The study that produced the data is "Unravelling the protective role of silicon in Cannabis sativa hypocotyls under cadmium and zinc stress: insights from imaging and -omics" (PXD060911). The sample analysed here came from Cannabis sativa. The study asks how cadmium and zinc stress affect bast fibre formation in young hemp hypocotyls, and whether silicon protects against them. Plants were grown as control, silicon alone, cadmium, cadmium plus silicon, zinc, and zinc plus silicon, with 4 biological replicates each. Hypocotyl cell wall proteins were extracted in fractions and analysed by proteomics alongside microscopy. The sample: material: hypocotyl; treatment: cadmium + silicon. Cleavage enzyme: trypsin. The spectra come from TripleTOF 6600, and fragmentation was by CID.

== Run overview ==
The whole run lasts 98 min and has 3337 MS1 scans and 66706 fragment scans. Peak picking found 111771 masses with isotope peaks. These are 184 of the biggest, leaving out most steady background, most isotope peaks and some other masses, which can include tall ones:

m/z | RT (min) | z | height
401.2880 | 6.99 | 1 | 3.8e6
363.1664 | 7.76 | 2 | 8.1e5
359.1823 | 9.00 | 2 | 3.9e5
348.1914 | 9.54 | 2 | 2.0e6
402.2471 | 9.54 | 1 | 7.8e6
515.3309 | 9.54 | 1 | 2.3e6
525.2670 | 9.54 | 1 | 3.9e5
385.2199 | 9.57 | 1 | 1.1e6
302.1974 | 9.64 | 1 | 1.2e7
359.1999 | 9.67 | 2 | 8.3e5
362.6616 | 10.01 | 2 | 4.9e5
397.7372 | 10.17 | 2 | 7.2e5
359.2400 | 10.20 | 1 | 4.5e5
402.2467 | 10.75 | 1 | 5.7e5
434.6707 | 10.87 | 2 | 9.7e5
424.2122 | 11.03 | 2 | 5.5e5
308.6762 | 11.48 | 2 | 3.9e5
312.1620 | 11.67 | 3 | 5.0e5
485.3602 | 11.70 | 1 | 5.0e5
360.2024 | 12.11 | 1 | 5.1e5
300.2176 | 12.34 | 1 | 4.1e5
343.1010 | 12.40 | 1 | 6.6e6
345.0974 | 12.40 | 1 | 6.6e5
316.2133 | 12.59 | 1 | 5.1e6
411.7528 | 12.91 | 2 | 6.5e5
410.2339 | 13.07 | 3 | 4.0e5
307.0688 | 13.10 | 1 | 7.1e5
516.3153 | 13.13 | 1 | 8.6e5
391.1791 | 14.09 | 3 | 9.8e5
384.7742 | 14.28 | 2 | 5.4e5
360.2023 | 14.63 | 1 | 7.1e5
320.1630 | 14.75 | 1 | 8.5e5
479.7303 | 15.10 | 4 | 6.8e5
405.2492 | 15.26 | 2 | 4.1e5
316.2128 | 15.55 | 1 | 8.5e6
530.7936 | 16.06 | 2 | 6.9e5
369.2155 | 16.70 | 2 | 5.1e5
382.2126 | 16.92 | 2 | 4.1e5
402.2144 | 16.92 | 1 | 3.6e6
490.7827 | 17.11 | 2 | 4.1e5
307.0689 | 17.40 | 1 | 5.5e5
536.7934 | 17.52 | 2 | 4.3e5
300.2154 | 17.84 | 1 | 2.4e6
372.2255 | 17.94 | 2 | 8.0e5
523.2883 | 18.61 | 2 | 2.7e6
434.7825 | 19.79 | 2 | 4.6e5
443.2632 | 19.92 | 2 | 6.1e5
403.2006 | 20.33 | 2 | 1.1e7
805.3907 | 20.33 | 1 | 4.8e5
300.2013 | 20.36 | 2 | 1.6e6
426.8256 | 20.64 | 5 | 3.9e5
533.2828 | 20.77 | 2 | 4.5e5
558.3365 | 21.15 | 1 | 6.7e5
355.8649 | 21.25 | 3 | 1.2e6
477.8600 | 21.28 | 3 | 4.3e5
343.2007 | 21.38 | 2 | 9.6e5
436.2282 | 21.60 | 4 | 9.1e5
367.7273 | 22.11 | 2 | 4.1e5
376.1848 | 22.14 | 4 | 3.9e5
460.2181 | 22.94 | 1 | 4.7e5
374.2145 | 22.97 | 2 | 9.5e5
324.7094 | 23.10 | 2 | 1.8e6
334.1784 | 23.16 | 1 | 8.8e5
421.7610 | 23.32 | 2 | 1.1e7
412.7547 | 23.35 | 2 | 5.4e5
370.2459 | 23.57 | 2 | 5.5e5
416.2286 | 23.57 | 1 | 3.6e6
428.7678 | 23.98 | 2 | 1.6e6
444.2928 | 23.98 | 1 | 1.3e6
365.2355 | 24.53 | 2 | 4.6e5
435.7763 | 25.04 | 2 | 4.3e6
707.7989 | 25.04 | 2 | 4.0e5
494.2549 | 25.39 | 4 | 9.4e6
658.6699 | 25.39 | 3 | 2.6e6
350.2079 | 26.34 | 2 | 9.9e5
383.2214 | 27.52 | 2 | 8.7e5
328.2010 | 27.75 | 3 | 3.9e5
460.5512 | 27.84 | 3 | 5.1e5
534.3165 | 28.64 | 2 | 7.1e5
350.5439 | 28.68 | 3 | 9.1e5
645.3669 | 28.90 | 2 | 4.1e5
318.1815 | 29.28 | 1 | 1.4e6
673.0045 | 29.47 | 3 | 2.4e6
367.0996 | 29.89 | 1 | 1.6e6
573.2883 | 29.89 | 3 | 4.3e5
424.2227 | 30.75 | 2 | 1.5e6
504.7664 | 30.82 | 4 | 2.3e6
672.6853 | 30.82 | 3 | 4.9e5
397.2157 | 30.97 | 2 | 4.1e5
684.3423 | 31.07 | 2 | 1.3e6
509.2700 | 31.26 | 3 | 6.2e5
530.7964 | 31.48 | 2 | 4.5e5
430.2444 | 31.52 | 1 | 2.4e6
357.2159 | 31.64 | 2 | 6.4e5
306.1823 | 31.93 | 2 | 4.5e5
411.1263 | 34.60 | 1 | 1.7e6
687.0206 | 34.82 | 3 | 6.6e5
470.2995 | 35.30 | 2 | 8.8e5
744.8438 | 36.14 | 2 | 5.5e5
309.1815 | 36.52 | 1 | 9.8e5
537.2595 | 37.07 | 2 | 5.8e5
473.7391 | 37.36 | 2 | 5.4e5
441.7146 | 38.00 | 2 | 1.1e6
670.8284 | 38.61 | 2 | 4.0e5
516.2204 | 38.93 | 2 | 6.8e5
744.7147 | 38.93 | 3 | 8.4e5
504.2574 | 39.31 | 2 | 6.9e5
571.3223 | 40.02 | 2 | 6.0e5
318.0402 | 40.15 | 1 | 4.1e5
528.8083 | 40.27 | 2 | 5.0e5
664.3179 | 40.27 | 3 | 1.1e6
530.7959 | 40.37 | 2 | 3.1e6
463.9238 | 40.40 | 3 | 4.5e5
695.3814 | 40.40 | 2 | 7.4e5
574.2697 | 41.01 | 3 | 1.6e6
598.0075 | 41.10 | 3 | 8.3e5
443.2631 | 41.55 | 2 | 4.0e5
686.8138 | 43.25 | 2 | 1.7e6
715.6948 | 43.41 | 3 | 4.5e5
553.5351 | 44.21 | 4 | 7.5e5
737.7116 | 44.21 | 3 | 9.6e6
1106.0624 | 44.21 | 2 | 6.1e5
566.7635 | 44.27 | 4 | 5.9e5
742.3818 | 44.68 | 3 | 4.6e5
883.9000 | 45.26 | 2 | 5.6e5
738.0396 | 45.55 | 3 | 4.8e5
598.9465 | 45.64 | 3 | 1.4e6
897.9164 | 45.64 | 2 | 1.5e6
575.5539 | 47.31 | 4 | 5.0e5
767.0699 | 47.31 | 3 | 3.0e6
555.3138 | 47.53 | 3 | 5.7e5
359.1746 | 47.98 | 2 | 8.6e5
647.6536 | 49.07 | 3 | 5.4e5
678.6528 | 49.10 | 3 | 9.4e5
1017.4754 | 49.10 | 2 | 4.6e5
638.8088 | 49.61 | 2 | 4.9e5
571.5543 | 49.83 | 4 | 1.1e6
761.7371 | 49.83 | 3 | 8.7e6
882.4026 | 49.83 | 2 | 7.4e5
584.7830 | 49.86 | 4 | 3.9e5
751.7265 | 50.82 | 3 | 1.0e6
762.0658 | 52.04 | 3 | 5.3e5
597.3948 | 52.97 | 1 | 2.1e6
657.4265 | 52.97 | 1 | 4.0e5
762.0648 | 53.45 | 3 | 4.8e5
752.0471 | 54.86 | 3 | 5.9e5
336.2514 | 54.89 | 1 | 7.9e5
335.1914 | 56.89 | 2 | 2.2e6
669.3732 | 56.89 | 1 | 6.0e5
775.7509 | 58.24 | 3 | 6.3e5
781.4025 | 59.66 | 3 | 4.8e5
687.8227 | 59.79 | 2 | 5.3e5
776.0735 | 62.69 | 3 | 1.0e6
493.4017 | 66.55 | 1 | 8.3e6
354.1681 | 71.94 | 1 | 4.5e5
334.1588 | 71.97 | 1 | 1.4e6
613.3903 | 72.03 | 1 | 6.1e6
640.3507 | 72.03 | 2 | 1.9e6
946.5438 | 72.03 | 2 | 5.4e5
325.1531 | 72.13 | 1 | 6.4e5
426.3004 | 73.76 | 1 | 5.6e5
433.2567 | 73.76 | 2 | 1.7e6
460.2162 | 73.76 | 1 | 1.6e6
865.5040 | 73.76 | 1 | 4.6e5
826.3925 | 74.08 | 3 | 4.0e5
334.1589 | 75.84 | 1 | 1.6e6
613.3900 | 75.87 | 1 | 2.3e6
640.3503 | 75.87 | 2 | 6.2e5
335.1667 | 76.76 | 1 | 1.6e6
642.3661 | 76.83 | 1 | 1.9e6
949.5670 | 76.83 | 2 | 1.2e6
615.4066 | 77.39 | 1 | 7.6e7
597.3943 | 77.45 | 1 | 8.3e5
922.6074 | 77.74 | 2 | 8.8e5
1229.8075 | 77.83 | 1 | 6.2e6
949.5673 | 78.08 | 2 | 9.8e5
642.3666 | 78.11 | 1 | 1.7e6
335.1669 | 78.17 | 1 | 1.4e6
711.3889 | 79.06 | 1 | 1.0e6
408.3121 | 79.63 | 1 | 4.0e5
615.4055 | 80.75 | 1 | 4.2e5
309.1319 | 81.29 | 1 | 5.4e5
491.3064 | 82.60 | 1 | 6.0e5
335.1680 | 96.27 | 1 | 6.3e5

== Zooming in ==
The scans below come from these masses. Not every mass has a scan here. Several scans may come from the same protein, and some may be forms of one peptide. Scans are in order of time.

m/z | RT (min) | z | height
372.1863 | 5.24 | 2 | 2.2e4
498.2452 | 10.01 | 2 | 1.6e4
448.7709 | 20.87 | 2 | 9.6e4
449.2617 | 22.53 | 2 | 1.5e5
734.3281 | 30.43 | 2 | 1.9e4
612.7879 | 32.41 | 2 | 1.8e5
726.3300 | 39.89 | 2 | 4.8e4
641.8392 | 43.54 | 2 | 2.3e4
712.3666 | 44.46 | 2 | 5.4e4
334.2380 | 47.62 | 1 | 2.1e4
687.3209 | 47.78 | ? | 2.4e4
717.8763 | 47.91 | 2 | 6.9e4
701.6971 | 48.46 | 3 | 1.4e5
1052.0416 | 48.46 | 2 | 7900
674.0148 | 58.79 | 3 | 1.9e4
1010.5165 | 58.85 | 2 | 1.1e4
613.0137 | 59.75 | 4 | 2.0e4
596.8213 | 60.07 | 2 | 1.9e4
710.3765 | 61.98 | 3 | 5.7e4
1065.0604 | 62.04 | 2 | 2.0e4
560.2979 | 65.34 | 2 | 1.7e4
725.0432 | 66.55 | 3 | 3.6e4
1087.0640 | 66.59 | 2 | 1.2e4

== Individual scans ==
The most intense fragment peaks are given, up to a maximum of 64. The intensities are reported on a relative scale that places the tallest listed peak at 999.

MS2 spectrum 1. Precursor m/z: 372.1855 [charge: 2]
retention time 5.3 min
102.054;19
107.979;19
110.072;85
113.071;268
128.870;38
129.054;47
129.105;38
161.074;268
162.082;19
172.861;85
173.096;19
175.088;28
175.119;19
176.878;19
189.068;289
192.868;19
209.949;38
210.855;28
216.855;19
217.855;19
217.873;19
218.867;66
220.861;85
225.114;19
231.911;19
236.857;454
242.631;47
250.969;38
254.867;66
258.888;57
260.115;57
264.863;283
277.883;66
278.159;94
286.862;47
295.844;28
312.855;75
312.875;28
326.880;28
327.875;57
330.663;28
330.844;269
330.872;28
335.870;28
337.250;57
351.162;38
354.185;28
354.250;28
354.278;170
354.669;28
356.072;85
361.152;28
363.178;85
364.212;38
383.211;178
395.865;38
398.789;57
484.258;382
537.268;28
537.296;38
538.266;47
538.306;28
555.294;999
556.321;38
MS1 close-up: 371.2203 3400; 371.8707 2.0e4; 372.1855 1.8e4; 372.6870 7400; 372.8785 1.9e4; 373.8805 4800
Peak identities:
175.12 → y(1) +R
383.21 → y(3) +HA
484.26 → y(4) +T
242.63 → y(4)++
555.29 → y(5) +A
189.07 → b(2) +GM
361.15 → b(4) +AT
538.27 → y(5)-NH3
161.07 → a(2)
363.18 → prec-H2O++
110.07 → imm. H
Best candidate: GMATHAR [85%] or other [15%]
Protein: Subtilisin-like protease (A0A803NS30)

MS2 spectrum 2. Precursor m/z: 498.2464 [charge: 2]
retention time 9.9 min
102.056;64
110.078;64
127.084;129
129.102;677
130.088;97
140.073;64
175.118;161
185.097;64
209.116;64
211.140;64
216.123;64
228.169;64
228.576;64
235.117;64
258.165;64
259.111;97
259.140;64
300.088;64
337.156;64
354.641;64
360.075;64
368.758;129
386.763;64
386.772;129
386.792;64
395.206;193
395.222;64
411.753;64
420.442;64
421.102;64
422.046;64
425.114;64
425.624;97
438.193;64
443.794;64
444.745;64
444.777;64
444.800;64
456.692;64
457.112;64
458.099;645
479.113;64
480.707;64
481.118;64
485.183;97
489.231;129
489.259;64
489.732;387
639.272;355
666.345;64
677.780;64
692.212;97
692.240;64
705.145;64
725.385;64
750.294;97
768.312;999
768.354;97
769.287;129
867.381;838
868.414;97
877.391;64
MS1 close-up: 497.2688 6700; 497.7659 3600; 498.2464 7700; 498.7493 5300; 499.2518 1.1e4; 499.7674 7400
Peak identities:
175.12 → y(1) +R
395.21 → y(3) +GY
639.27 → y(5) +ED
768.31 → y(6) +E
867.38 → y(7) +V
228.17 → b(2) +KV
750.29 → y(6)-H2O
235.12 → b(4)-NH3++
489.23 → prec-H2O++
489.73 → prec-NH3++
Best candidate: KVEEDGYR [85%] or other [15%]
Protein: Acid phosphatase (F8388_023985, A0A7J6EUM8)

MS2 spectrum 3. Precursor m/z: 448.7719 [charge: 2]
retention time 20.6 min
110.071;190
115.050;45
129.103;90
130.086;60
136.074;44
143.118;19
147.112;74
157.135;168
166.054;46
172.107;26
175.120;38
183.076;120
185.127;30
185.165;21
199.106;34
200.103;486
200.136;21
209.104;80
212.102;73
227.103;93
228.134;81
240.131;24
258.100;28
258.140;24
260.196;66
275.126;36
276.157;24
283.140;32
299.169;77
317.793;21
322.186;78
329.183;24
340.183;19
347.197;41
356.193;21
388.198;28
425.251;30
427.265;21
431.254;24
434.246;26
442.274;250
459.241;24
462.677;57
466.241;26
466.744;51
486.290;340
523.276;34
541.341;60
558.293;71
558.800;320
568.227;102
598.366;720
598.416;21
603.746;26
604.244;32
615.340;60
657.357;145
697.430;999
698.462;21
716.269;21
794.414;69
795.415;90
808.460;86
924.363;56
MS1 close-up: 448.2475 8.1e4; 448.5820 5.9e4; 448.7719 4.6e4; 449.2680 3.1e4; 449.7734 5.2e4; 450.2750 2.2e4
Peak identities:
175.12 → y(1) +R
442.27 → y(4) +GPI
541.34 → y(5) +V
598.37 → y(6) +G
697.43 → y(7) +V
200.10 → b(2) +AQ
299.17 → b(3) +V
356.19 → b(4) +G
425.25 → y(4)-NH3
808.46 → y(8)-NH3
183.08 → b(2)-NH3
172.11 → a(2)
228.13 → internal QV
Best candidate: AQVGVGPIR [99%]
Protein: a variant or close relative of SCP domain-containing protein (G4B88_006669, A0A7J6GGT1)

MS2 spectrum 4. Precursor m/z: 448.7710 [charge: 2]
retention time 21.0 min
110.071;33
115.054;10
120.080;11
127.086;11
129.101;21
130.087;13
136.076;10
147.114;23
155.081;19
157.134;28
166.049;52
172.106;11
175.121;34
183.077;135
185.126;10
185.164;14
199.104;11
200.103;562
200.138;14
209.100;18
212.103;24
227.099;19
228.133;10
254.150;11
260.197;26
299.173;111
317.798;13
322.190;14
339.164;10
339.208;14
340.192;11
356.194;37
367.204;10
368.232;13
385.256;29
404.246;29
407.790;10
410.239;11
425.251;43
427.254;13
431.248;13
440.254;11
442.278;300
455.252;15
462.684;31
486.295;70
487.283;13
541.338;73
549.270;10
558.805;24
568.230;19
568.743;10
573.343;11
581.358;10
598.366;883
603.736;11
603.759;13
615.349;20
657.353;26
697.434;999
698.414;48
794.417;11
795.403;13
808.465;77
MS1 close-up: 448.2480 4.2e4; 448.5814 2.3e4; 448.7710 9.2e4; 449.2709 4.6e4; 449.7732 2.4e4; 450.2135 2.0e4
Same precursor as scan 3 and at about the same time. Recurring here: that scan's b(2), b(3), b(4), y(1), y(4), y(6) and y(7).
Peak identities:
175.12 → y(1) +R
385.26 → y(3) +PI
442.28 → y(4) +G
598.37 → y(6) +GV
697.43 → y(7) +V
200.10 → b(2) +AQ
299.17 → b(3) +V
356.19 → b(4) +G
368.23 → y(3)-NH3
425.25 → y(4)-NH3
808.47 → y(8)-NH3
183.08 → b(2)-NH3
339.16 → b(4)-NH3
172.11 → a(2)
440.25 → prec-NH3++
127.09 → internal GP-CO
155.08 → internal GP
228.13 → internal QV
254.15 → internal VGP
Best candidate: AQVGVGPIR [99%]
Protein: a variant or close relative of SCP domain-containing protein (G4B88_006669, A0A7J6GGT1)

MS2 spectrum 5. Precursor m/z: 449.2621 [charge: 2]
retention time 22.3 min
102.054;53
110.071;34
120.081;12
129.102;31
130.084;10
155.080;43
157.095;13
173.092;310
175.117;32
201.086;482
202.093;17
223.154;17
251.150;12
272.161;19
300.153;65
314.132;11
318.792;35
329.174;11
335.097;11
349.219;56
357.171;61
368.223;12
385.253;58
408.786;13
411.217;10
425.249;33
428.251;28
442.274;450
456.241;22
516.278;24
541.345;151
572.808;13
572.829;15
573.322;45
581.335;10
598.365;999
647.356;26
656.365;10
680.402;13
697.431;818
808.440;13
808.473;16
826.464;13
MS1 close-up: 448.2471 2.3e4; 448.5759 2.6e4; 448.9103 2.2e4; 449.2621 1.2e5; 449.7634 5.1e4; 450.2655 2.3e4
Peak identities:
175.12 → y(1) +R
385.25 → y(3) +PI
442.27 → y(4) +G
541.35 → y(5) +V
598.37 → y(6) +G
697.43 → y(7) +V
349.22 → y(7)++
826.46 → y(8) +E
201.09 → b(2) +AE
300.15 → b(3) +V
357.17 → b(4) +G
456.24 → b(5) +V
368.22 → y(3)-NH3
425.25 → y(4)-NH3
581.34 → y(6)-NH3
680.40 → y(7)-NH3
808.47 → y(8)-H2O
173.09 → a(2)
272.16 → a(3)
428.25 → a(5)
129.10 → internal VG-CO
155.08 → internal GP
157.10 → internal VG
102.05 → imm. E
Best candidate: AEVGVGPIR [99%]
Protein: SCP domain-containing protein (G4B88_006669, A0A7J6GGT1)

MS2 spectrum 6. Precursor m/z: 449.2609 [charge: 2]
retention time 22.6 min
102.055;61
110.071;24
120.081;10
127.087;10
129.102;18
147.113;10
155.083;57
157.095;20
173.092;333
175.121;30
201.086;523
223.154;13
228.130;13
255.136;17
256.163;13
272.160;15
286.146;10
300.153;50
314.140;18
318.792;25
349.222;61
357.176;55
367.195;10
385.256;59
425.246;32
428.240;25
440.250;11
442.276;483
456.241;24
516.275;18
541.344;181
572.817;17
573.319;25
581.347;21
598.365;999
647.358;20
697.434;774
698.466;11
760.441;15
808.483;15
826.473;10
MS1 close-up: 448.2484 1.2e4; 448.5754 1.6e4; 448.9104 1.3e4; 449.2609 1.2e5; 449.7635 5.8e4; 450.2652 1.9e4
Same precursor as scan 5 and at about the same time. Shared peaks include scan 5's y(1), y(3), y(4), y(5), y(6), y(7), y(7)++ and y(8).
Peak identities:
175.12 → y(1) +R
385.26 → y(3) +PI
442.28 → y(4) +G
541.34 → y(5) +V
598.37 → y(6) +G
697.43 → y(7) +V
349.22 → y(7)++
826.47 → y(8) +E
201.09 → b(2) +AE
300.15 → b(3) +V
357.18 → b(4) +G
456.24 → b(5) +V
425.25 → y(4)-NH3
173.09 → a(2)
272.16 → a(3)
440.25 → prec-H2O++
129.10 → internal VG-CO
157.10 → internal VG
256.16 → internal VGV
102.06 → imm. E
Best candidate: AEVGVGPIR [99%]
Protein: SCP domain-containing protein (G4B88_006669, A0A7J6GGT1)

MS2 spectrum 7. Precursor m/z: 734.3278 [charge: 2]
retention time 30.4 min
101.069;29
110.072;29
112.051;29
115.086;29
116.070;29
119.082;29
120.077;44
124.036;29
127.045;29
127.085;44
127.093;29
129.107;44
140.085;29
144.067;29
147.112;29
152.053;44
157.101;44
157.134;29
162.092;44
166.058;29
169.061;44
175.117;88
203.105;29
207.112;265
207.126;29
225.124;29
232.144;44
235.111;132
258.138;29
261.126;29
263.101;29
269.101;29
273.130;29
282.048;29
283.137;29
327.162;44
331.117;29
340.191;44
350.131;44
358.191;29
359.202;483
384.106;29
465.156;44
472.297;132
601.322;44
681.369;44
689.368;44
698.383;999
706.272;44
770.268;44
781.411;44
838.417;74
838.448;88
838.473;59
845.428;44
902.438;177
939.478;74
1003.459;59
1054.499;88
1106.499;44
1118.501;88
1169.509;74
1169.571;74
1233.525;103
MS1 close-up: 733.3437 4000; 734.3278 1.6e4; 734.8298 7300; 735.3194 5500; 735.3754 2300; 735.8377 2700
Peak identities:
175.12 → y(1) +R
359.20 → y(3) +PS
472.30 → y(4) +I
601.32 → y(5) +E
698.38 → y(6) +P
845.43 → y(7) +M(ox)
902.44 → y(8) +G
1118.50 → y(10) +DT
1233.53 → y(11) +D
235.11 → b(2) +SF
350.13 → b(3) +D
465.16 → b(4) +D
770.27 → b(7) +TGM(ox)
681.37 → y(6)-NH3
781.41 → y(7)-CH4SO
939.48 → y(9)-CH4SO
207.11 → a(2)
263.10 → internal FD
Best candidate: SFDDTGM(ox)PEIPSR [99%]
Protein: Subtilisin-like protease (A0A803NS30)

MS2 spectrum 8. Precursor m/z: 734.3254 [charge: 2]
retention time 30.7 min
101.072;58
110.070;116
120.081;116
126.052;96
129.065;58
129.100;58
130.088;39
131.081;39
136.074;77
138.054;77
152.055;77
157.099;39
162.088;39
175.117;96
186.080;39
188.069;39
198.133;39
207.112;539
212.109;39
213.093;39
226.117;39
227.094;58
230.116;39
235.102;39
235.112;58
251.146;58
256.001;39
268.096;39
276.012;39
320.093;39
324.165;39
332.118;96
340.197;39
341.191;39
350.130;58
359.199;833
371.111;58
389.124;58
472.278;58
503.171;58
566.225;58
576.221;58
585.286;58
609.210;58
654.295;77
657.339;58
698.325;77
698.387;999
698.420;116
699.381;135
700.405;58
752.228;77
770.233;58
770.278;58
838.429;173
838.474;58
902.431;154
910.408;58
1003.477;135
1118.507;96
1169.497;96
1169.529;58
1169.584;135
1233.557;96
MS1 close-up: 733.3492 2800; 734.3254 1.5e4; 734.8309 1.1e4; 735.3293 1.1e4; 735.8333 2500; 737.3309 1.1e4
Same precursor as scan 7 and at about the same time. The peaks in common include that scan's b(2), b(3), b(7), y(1), y(3), y(6), y(8) and y(10).
Peak identities:
175.12 → y(1) +R
359.20 → y(3) +PS
472.28 → y(4) +I
698.39 → y(6) +PE
902.43 → y(8) +GM(ox)
1003.48 → y(9) +T
1118.51 → y(10) +D
1233.56 → y(11) +D
235.11 → b(2) +SF
350.13 → b(3) +D
770.28 → b(7)
341.19 → y(3)-H2O
838.43 → y(8)-CH4SO
1169.53 → y(11)-CH4SO
332.12 → b(3)-H2O
207.11 → a(2)
389.12 → internal DDTG
120.08 → imm. F
Best candidate: SFDDTGM(ox)PEIPSR [99%]
Protein: Subtilisin-like protease (A0A803NS30)

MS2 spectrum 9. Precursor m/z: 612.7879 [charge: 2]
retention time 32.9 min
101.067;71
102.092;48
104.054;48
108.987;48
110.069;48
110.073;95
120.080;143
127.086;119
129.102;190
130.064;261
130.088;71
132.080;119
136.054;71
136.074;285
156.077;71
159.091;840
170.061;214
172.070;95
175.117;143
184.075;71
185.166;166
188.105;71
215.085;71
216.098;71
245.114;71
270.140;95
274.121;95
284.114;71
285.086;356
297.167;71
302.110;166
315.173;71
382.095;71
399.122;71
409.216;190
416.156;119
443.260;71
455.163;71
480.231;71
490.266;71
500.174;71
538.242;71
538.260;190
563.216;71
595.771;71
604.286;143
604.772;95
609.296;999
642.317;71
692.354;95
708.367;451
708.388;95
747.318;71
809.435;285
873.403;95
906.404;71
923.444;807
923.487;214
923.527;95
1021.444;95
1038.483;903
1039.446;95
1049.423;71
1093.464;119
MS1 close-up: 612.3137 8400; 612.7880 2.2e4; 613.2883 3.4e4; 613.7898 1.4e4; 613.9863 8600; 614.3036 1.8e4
Peak identities:
175.12 → y(1) +R
409.22 → y(3) +YA
538.26 → y(4) +E
609.30 → y(5) +A
708.37 → y(6) +V
923.44 → y(8) +NT
1038.48 → y(9) +D
302.11 → b(2) +WD
416.16 → b(3) +N
1021.44 → y(9)-NH3
399.12 → b(3)-NH3
500.17 → b(4)-NH3
274.12 → a(2)
216.10 → internal NT
136.07 → imm. Y
159.09 → imm. W
Best candidate: WDNTVAEYAR [99%]
Protein: SCP domain-containing protein (G4B88_006669, A0A7J6GGT1)

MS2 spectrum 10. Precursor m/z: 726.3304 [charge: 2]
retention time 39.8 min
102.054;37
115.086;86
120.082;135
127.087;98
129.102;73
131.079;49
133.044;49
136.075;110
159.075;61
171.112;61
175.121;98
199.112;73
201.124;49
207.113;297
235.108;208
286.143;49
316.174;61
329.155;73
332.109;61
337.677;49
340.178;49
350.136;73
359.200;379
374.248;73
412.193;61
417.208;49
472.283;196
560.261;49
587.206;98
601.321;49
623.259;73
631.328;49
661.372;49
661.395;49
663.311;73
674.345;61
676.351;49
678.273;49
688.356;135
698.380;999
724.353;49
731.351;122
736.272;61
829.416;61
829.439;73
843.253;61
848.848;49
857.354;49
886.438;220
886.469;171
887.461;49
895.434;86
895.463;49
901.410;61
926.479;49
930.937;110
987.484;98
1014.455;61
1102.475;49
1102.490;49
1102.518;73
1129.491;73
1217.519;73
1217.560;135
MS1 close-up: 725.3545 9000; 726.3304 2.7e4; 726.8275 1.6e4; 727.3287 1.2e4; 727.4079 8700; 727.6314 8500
Against scan 8, this peptide measures about 15.99 Da lighter. Shared peaks include that scan's b(2), b(3), y(1), y(3), y(4) and y(6). Moved by the same mass: that scan's y(8) to 886.44, y(9) to 987.48, y(10) to 1102.52, y(11) to 1217.56.
Peak identities:
175.12 → y(1) +R
359.20 → y(3) +PS
472.28 → y(4) +I
601.32 → y(5) +E
698.38 → y(6) +P
829.42 → y(7) +M
886.44 → y(8) +G
987.48 → y(9) +T
1102.52 → y(10) +D
1217.56 → y(11) +D
235.11 → b(2) +SF
350.14 → b(3) +D
736.27 → b(7)-H2O
207.11 → a(2)
131.08 → internal TG-CO
159.08 → internal TG
332.11 → internal DDT
102.05 → imm. E
120.08 → imm. F
Best candidate: SFDDTGMPEIPSR [99%]
Protein: Subtilisin-like protease (A0A803NS30)

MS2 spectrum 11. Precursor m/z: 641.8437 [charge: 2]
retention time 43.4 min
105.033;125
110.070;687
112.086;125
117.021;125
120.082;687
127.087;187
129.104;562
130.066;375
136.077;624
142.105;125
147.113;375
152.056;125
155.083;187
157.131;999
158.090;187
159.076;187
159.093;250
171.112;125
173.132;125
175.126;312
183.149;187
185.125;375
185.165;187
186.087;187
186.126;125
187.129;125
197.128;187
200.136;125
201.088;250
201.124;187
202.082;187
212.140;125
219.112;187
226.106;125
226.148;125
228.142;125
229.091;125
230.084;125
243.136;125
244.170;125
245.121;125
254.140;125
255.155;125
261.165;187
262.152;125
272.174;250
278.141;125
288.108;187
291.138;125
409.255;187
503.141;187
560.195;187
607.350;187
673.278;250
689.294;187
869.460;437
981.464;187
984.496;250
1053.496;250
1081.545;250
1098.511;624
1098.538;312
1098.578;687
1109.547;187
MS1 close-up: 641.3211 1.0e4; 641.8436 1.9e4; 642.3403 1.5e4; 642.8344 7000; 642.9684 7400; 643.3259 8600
Peak identities:
147.11 → y(1) +K
869.46 → y(7)
984.50 → y(8) +D
1098.54 → y(9) +N
185.13 → b(2) +AI
157.13 → a(2)
120.08 → imm. F
136.08 → imm. Y
Best candidate: AINDEAFLYVK [45%] or other [55%]
Protein: Acid phosphatase (F8388_023985, A0A7J6EUM8), if the peptide is right

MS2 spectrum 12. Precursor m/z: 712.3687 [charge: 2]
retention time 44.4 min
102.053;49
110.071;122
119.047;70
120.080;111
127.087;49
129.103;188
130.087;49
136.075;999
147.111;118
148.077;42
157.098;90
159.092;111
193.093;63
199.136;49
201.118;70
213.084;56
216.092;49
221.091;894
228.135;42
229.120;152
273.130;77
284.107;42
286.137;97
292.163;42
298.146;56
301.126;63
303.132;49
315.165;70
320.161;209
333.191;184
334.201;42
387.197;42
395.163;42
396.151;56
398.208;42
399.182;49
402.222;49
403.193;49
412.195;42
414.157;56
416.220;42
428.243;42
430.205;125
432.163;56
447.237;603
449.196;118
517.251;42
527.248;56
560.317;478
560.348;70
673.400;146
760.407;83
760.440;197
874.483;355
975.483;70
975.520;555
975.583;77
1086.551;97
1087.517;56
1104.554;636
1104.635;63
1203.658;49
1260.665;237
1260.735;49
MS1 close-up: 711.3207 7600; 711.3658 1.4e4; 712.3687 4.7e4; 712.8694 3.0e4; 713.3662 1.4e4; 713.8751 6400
Peak identities:
147.11 → y(1) +K
333.19 → y(2) +W
447.24 → y(3) +N
560.32 → y(4) +I
673.40 → y(5) +I
760.44 → y(6) +S
874.48 → y(7) +N
975.52 → y(8) +T
1104.55 → y(9) +E
1203.66 → y(10) +V
1260.67 → y(11) +G
221.09 → b(2) +YG
320.16 → b(3) +V
449.20 → b(4) +E
129.10 → y(1)-H2O
130.09 → y(1)-NH3
430.21 → y(3)-NH3
1086.55 → y(9)-H2O
292.16 → a(3)
157.10 → internal GV
228.14 → internal IN
229.12 → internal VE
286.14 → internal GVE
301.13 → internal NW
303.13 → internal TNS
315.17 → internal NSI
102.05 → imm. E
136.08 → imm. Y
159.09 → imm. W
Best candidate: YGVETNSIINWK [99%]
Protein: Acid phosphatase (F8388_023985, A0A7J6EUM8)

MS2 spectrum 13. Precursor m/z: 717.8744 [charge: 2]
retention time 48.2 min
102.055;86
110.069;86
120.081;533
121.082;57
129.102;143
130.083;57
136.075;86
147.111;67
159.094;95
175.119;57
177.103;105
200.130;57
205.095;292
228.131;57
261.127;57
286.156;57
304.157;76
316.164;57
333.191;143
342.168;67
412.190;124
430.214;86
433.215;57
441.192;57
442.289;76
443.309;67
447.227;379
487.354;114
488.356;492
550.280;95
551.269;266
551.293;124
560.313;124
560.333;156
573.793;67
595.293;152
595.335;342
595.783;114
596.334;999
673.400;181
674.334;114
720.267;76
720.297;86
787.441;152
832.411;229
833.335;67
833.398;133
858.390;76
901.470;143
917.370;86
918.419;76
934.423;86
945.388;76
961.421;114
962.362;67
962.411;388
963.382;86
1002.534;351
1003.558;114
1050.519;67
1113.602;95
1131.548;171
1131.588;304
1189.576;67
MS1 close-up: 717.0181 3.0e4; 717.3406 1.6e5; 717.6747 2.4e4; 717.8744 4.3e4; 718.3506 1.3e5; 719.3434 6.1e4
Peak identities:
147.11 → y(1) +K
333.19 → y(2) +W
447.23 → y(3) +N
560.31 → y(4) +I
673.40 → y(5) +I
787.44 → y(6) +N
901.47 → y(7) +N
1002.53 → y(8) +T
1131.59 → y(9) +E
205.10 → b(2) +FG
433.22 → b(4) +VE
129.10 → y(1)-H2O
130.08 → y(1)-NH3
316.16 → y(2)-NH3
430.21 → y(3)-NH3
286.16 → b(3)-H2O
858.39 → b(8)-NH3
177.10 → a(2)
102.06 → imm. E
120.08 → imm. F
159.09 → imm. W
Best candidate: FGVETNNIINWK [99%]
Protein: Acid phosphatase (F8388_023985, A0A7J6EUM8)

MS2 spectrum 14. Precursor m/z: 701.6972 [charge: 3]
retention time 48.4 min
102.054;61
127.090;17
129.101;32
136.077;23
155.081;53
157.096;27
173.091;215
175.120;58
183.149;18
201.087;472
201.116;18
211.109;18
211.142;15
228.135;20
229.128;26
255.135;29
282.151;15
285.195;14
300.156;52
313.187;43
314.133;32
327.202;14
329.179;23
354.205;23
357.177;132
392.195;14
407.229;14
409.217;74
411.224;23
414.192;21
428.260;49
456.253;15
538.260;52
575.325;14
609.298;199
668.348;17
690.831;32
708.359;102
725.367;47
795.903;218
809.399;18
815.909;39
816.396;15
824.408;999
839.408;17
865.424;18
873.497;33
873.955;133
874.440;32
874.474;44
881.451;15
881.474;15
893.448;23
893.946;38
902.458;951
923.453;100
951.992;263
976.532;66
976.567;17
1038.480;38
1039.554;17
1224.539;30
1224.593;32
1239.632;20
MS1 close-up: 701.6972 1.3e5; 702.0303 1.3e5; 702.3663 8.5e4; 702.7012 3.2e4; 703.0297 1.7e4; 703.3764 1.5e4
Against scan 9, this peptide measures about 878.51 Da heavier. The peaks in common include that scan's y(1), y(3), y(4), y(5), y(6), y(8) and y(9).
Peak identities:
175.12 → y(1) +R
409.22 → y(3) +YA
538.26 → y(4) +E
609.30 → y(5) +A
708.36 → y(6) +V
923.45 → y(8) +NT
1038.48 → y(9) +D
690.83 → y(11)++ +RW
795.90 → y(13)++ +PI
824.41 → y(14)++ +G
873.96 → y(15)++ +V
902.46 → y(16)++ +G
951.99 → y(17)++ +V
201.09 → b(2) +AE
300.16 → b(3) +V
357.18 → b(4) +G
229.13 → y(2)-NH3
392.20 → y(3)-NH3
815.91 → y(14)-NH3++
865.42 → y(15)-NH3++
893.45 → y(16)-H2O++
893.95 → y(16)-NH3++
839.41 → b(16)-NH3++
173.09 → a(2)
329.18 → a(4)
129.10 → internal VG-CO
155.08 → internal GP
157.10 → internal VG
183.15 → internal PI-CO
211.14 → internal PI
313.19 → internal VGVG
668.35 → internal PIRWD
102.05 → imm. E
136.08 → imm. Y
Best candidate: AEVGVGPIRWDNTVAEYAR [99%]
Protein: SCP domain-containing protein (G4B88_006669, A0A7J6GGT1)

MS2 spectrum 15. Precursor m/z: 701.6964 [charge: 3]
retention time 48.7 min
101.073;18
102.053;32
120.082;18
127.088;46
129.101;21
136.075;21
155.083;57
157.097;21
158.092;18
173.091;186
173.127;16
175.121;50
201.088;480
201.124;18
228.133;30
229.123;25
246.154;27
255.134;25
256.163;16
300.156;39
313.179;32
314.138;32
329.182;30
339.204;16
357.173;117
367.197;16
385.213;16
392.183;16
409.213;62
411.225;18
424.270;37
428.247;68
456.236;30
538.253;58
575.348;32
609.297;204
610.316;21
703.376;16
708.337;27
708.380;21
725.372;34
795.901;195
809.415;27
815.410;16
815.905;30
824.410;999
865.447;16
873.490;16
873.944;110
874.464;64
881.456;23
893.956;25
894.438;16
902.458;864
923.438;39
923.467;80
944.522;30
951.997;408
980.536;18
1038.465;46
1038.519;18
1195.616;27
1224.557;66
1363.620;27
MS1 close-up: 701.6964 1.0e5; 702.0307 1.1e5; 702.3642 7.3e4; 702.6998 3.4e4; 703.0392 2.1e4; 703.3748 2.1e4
The same precursor as scan 14 and at about the same time. The peaks in common include scan 14's y(5), y(8), y(9), y(13)++, y(14)++, y(15)++, y(16)++ and y(17)++.
Peak identities:
175.12 → y(1) +R
246.15 → y(2) +A
409.21 → y(3) +Y
538.25 → y(4) +E
609.30 → y(5) +A
708.38 → y(6) +V
809.42 → y(7) +T
923.47 → y(8) +N
1038.47 → y(9) +D
1224.56 → y(10) +W
795.90 → y(13)++ +PIR
824.41 → y(14)++ +G
873.94 → y(15)++ +V
902.46 → y(16)++ +G
952.00 → y(17)++ +V
201.09 → b(2) +AE
300.16 → b(3) +V
357.17 → b(4) +G
610.32 → b(7) +VGP
158.09 → y(1)-NH3
1363.62 → y(11)-NH3
815.41 → y(14)-H2O++
815.91 → y(14)-NH3++
865.45 → y(15)-NH3++
893.96 → y(16)-NH3++
173.09 → a(2)
329.18 → a(4)
129.10 → internal VG-CO
155.08 → internal GP
157.10 → internal VG
173.13 → internal TV-CO
201.12 → internal TV
256.16 → internal VGV
102.05 → imm. E
136.08 → imm. Y
Best candidate: AEVGVGPIRWDNTVAEYAR [99%]
Protein: SCP domain-containing protein (G4B88_006669, A0A7J6GGT1)

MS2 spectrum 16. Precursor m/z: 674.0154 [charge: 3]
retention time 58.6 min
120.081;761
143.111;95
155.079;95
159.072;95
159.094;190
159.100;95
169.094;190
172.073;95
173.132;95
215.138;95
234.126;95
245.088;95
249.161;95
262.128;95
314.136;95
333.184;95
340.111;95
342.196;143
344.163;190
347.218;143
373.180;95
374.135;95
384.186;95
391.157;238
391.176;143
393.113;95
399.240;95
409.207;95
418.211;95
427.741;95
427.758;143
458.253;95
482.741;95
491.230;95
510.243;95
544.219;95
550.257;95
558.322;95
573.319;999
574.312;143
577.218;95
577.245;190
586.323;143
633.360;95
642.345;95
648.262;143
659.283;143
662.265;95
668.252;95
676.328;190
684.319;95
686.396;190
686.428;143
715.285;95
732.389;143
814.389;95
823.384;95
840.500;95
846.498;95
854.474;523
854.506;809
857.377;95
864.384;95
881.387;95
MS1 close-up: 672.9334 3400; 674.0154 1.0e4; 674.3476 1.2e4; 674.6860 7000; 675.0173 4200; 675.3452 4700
Peak identities:
573.32 → y(5)
686.40 → y(6) +L
854.51 → y(8) +PA
427.76 → y(8)++
391.16 → b(3) +FNE
577.25 → b(4) +W
823.38 → b(6) +VF
458.25 → y(4)-H2O
245.09 → b(2)-NH3
374.14 → b(3)-NH3
659.28 → b(5)-NH3
234.13 → a(2)
172.07 → internal GN
314.14 → internal PES
120.08 → imm. F
159.09 → imm. W
Best candidate: FNEWVFTGNAPALPESLK [90%]
Protein: Acid phosphatase (F8388_023985, A0A7J6EUM8)

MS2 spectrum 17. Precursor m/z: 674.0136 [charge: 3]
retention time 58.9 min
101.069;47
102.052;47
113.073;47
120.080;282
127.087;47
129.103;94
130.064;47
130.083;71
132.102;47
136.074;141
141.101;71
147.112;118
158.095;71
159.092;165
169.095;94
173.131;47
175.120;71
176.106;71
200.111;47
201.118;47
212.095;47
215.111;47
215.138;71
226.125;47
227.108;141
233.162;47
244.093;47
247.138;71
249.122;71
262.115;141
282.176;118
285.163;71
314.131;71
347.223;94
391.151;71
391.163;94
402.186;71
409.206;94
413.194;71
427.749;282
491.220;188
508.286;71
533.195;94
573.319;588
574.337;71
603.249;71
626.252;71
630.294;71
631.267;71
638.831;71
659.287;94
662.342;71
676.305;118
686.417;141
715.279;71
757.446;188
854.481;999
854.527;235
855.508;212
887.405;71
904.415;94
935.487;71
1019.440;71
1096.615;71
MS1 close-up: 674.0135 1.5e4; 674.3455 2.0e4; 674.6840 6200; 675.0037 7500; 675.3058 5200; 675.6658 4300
The same precursor as scan 16 and at about the same time. Shared peaks include scan 16's b(3), y(5) and y(8)++.
Peak identities:
147.11 → y(1) +K
347.22 → y(3) +SL
573.32 → y(5) +PE
686.42 → y(6) +L
757.45 → y(7) +A
854.48 → y(8) +P
427.75 → y(8)++
1096.62 → y(11) +GNA
262.12 → b(2) +FN
391.16 → b(3) +E
676.31 → b(5) +WV
129.10 → y(1)-H2O
130.08 → y(1)-NH3
659.29 → b(5)-NH3
141.10 → internal AP-CO
169.10 → internal AP
244.09 → internal NE
249.12 → internal FT
314.13 → internal PES
120.08 → imm. F
159.09 → imm. W
Best candidate: FNEWVFTGNAPALPESLK [99%]
Protein: Acid phosphatase (F8388_023985, A0A7J6EUM8)

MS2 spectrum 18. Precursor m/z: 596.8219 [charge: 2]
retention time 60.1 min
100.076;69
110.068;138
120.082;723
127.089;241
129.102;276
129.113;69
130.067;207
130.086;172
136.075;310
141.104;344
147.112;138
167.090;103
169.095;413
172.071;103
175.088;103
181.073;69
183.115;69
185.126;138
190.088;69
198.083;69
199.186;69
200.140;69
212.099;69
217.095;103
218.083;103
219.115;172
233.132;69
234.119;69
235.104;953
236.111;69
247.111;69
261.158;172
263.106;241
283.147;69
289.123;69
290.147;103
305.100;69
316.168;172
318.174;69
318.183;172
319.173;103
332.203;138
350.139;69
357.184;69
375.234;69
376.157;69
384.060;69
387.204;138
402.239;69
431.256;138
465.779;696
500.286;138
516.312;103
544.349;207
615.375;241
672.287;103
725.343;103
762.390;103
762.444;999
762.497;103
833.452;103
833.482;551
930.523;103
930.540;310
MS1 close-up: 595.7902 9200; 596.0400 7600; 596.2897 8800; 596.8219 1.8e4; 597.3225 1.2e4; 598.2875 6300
Peak identities:
147.11 → y(1) +K
261.16 → y(2) +N
318.17 → y(3) +G
431.26 → y(4) +L
544.35 → y(5) +L
615.38 → y(6) +A
762.44 → y(7) +F
833.48 → y(8) +A
930.54 → y(9) +P
465.78 → y(9)++
263.11 → b(2) +DF
762.39 → b(7)
129.10 → y(1)-H2O
130.09 → y(1)-NH3
235.10 → a(2)
169.10 → internal PA
172.07 → internal GN
185.13 → internal AL
290.15 → internal AFA
387.20 → internal PAFA
500.29 → internal PAFAL
120.08 → imm. F
Best candidate: DFPAFALLGNK [99%]
Protein: Subtilisin-like protease (A0A803NS30)

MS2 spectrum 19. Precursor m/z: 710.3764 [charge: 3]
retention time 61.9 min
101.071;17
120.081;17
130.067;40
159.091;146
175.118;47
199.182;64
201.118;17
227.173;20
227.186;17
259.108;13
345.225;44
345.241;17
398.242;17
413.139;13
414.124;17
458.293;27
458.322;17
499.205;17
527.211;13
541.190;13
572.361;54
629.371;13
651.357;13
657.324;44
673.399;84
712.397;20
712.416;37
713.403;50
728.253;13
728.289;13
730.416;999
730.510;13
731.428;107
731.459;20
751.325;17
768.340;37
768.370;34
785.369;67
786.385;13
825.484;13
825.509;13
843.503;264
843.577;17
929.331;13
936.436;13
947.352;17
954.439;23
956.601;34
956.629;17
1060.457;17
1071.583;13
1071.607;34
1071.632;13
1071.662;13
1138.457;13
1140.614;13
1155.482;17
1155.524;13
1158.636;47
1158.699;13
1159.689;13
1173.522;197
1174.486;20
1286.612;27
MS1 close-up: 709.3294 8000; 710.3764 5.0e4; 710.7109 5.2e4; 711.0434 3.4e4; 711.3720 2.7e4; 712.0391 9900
Peak identities:
175.12 → y(1) +R
345.23 → y(3) +GL
572.36 → y(5) +NI
673.40 → y(6) +T
730.42 → y(7) +G
843.50 → y(8) +L
956.60 → y(9) +L
1071.61 → y(10) +D
1158.64 → y(11) +S
227.17 → b(2) +II
398.24 → b(4) +GN
657.32 → b(7) +SGD
785.37 → b(8) +Q
1173.52 → b(11) +WSD
1286.61 → b(12) +L
712.42 → y(7)-H2O
713.40 → y(7)-NH3
825.48 → y(8)-H2O
768.34 → b(8)-NH3
954.44 → b(9)-NH3
1155.52 → b(11)-H2O
199.18 → a(2)
101.07 → imm. Q
159.09 → imm. W
Best candidate: IIGNSGDQWSDLLGTNIGLR [99%]
Protein: Acid phosphatase (F8388_023985, A0A7J6EUM8)

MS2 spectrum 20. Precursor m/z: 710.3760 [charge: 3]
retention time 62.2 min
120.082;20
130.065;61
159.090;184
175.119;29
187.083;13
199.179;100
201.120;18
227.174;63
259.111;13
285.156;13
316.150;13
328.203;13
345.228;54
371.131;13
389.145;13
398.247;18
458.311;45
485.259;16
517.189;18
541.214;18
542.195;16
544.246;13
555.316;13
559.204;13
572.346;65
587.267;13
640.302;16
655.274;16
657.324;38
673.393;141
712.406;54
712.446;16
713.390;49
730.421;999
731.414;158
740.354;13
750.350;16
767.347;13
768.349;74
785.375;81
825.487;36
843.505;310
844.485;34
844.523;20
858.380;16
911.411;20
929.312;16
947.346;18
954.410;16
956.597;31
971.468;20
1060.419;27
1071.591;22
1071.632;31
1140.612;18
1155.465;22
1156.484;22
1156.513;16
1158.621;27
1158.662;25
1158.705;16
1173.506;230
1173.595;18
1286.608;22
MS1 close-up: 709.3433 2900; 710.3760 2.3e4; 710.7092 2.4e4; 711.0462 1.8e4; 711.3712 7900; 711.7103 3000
Same precursor as scan 19 and at about the same time. Recurring here: that scan's y(1), y(3), y(5), y(6), y(7), y(8), y(9) and y(11).
Peak identities:
175.12 → y(1) +R
345.23 → y(3) +GL
458.31 → y(4) +I
572.35 → y(5) +N
673.39 → y(6) +T
730.42 → y(7) +G
843.51 → y(8) +L
956.60 → y(9) +L
1071.63 → y(10) +D
1158.66 → y(11) +S
227.17 → b(2) +II
398.25 → b(4) +GN
657.32 → b(7) +SGD
785.38 → b(8) +Q
971.47 → b(9) +W
1173.51 → b(11) +SD
1286.61 → b(12) +L
328.20 → y(3)-NH3
555.32 → y(5)-NH3
712.41 → y(7)-H2O
713.39 → y(7)-NH3
825.49 → y(8)-H2O
640.30 → b(7)-NH3
768.35 → b(8)-NH3
1156.48 → b(11)-NH3
199.18 → a(2)
285.16 → internal IGN
316.15 → internal SDL
389.15 → internal WSD
159.09 → imm. W
Best candidate: IIGNSGDQWSDLLGTNIGLR [99%]
Protein: Acid phosphatase (F8388_023985, A0A7J6EUM8)

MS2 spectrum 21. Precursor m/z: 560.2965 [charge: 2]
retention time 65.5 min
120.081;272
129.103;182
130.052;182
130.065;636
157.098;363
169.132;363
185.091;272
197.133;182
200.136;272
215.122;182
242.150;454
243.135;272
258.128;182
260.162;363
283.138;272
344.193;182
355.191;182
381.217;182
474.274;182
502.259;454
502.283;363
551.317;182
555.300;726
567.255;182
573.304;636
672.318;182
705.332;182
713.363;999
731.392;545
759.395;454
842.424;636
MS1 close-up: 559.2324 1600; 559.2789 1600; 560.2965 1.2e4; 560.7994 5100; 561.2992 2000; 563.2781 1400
Peak identities:
260.16 → y(2) +QL
185.09 → b(2) +SP
355.19 → b(4) +VA
502.26 → b(5) +F
573.30 → b(6) +A
759.40 → b(7) +W
242.15 → y(2)-H2O
243.14 → y(2)-NH3
555.30 → b(6)-H2O
842.42 → b(8)-H2O
157.10 → a(2)
474.27 → a(5)
120.08 → imm. F
Best candidate: SPVAFAWTQL [99%]
Protein: Subtilisin-like protease (A0A803NS30)

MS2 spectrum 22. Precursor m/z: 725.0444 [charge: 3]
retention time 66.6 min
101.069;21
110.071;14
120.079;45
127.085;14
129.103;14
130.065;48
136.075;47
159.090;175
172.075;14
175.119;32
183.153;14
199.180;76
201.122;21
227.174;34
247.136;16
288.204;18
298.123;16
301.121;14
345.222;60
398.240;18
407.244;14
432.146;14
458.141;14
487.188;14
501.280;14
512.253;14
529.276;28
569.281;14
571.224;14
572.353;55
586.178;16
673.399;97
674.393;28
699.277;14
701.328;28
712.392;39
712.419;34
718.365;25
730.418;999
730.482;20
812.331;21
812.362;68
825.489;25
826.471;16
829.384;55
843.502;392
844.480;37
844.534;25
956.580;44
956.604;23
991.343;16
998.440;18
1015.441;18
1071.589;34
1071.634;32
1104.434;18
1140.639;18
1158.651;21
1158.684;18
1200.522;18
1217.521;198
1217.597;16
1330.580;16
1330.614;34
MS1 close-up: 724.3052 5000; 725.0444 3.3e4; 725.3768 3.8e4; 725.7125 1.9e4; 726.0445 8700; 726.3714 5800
Peak identities:
175.12 → y(1) +R
288.20 → y(2) +L
345.22 → y(3) +G
572.35 → y(5) +NI
673.40 → y(6) +T
730.42 → y(7) +G
843.50 → y(8) +L
956.58 → y(9) +L
1071.63 → y(10) +D
1158.65 → y(11) +S
227.17 → b(2) +II
398.24 → b(4) +GN
529.28 → b(5) +M
701.33 → b(7) +GD
829.38 → b(8) +Q
1217.52 → b(11) +WSD
1330.61 → b(12) +L
712.42 → y(7)-H2O
825.49 → y(8)-H2O
826.47 → y(8)-NH3
1140.64 → y(11)-H2O
512.25 → b(5)-NH3
569.28 → b(6)-NH3
812.36 → b(8)-NH3
998.44 → b(9)-NH3
1200.52 → b(11)-NH3
199.18 → a(2)
159.09 → imm. W
Best candidate: IIGNMGDQWSDLLGTNIGLR [99%]
Protein: Acid phosphatase (F8388_023985, A0A7J6EUM8)

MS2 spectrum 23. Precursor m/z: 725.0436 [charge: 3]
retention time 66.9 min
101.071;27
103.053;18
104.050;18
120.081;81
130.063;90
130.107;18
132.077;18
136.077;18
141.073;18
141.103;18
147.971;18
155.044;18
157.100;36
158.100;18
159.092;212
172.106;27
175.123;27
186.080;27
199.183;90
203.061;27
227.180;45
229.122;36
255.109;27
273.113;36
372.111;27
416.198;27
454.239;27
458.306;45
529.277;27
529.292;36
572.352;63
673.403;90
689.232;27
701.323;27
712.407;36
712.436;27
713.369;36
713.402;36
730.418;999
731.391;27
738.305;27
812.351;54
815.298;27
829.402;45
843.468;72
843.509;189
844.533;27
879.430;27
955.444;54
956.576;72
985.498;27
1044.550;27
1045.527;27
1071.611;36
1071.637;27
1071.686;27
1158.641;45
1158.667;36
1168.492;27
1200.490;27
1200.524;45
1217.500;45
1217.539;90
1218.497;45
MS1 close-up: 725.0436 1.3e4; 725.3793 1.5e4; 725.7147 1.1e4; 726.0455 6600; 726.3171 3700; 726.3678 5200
The same precursor as scan 22 and at about the same time. Shared peaks include that scan's b(11), y(5), y(6), y(7), y(8), y(9), y(10) and y(11).
Peak identities:
458.31 → y(4)
572.35 → y(5) +N
673.40 → y(6) +T
730.42 → y(7) +G
843.51 → y(8) +L
956.58 → y(9) +L
1071.61 → y(10) +D
1158.64 → y(11) +S
227.18 → b(2) +II
529.28 → b(5) +GNM
701.32 → b(7) +GD
829.40 → b(8) +Q
1217.54 → b(11) +WSD
712.41 → y(7)-H2O
713.40 → y(7)-NH3
879.43 → y(16)-H2O++
812.35 → b(8)-NH3
1200.49 → b(11)-NH3
199.18 → a(2)
416.20 → internal IGNM
101.07 → imm. Q
104.05 → imm. M
159.09 → imm. W
Best candidate: IIGNMGDQWSDLLGTNIGLR [99%]
Protein: Acid phosphatase (F8388_023985, A0A7J6EUM8)

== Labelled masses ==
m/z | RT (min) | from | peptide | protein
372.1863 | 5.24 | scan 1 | GMATHAR | Subtilisin-like protease (A0A803NS30)
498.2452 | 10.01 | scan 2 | KVEEDGYR | Acid phosphatase (A0A7J6EUM8)
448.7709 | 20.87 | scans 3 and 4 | AQVGVGPIR | a variant or close relative of SCP domain-containing protein (A0A7J6GGT1)
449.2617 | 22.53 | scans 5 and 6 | AEVGVGPIR | SCP domain-containing protein (A0A7J6GGT1)
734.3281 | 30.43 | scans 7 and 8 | SFDDTGM(ox)PEIPSR | Subtilisin-like protease (A0A803NS30)
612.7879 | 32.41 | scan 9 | WDNTVAEYAR | SCP domain-containing protein (A0A7J6GGT1)
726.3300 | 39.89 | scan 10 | SFDDTGMPEIPSR | Subtilisin-like protease (A0A803NS30)
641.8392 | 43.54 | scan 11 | AINDEAFLYVK (only a guess) | Acid phosphatase (A0A7J6EUM8), if the peptide is right
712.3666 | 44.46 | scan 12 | YGVETNSIINWK | Acid phosphatase (A0A7J6EUM8)
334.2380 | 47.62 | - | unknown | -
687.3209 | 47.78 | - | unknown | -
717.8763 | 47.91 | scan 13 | FGVETNNIINWK | Acid phosphatase (A0A7J6EUM8)
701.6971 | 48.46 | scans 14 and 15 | AEVGVGPIRWDNTVAEYAR | SCP domain-containing protein (A0A7J6GGT1)
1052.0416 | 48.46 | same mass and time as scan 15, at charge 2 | AEVGVGPIRWDNTVAEYAR | SCP domain-containing protein (A0A7J6GGT1)
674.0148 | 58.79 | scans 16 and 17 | FNEWVFTGNAPALPESLK | Acid phosphatase (A0A7J6EUM8)
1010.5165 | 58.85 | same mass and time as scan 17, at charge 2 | FNEWVFTGNAPALPESLK | Acid phosphatase (A0A7J6EUM8)
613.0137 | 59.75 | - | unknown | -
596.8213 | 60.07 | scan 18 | DFPAFALLGNK | Subtilisin-like protease (A0A803NS30)
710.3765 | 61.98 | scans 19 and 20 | IIGNSGDQWSDLLGTNIGLR | Acid phosphatase (A0A7J6EUM8)
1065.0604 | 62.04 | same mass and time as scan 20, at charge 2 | IIGNSGDQWSDLLGTNIGLR | Acid phosphatase (A0A7J6EUM8)
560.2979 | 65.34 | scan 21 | SPVAFAWTQL | Subtilisin-like protease (A0A803NS30)
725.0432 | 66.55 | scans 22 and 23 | IIGNMGDQWSDLLGTNIGLR | Acid phosphatase (A0A7J6EUM8)
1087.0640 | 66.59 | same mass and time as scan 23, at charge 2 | IIGNMGDQWSDLLGTNIGLR | Acid phosphatase (A0A7J6EUM8)

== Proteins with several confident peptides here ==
- Scans 1, 7, 8, 10, 18 and 21: 4 peptides of Subtilisin-like protease (A0A803NS30). These scans cover residues 147-159, 241-247, 341-351 and 750-759 of its 759 residues.
- Scans 2, 12, 13, 16, 17, 19, 20, 22 and 23: 6 peptides of Acid phosphatase (F8388_023985, A0A7J6EUM8). These scans cover residues 55-66, 143-160, 219-246, 297-308 and 475-494 of its 506 residues. Scan 11 may belong here too.
- Scans 3, 4, 5, 6, 9, 14 and 15: 4 peptides of SCP domain-containing protein (G4B88_006669, A0A7J6GGT1) or of its close relatives.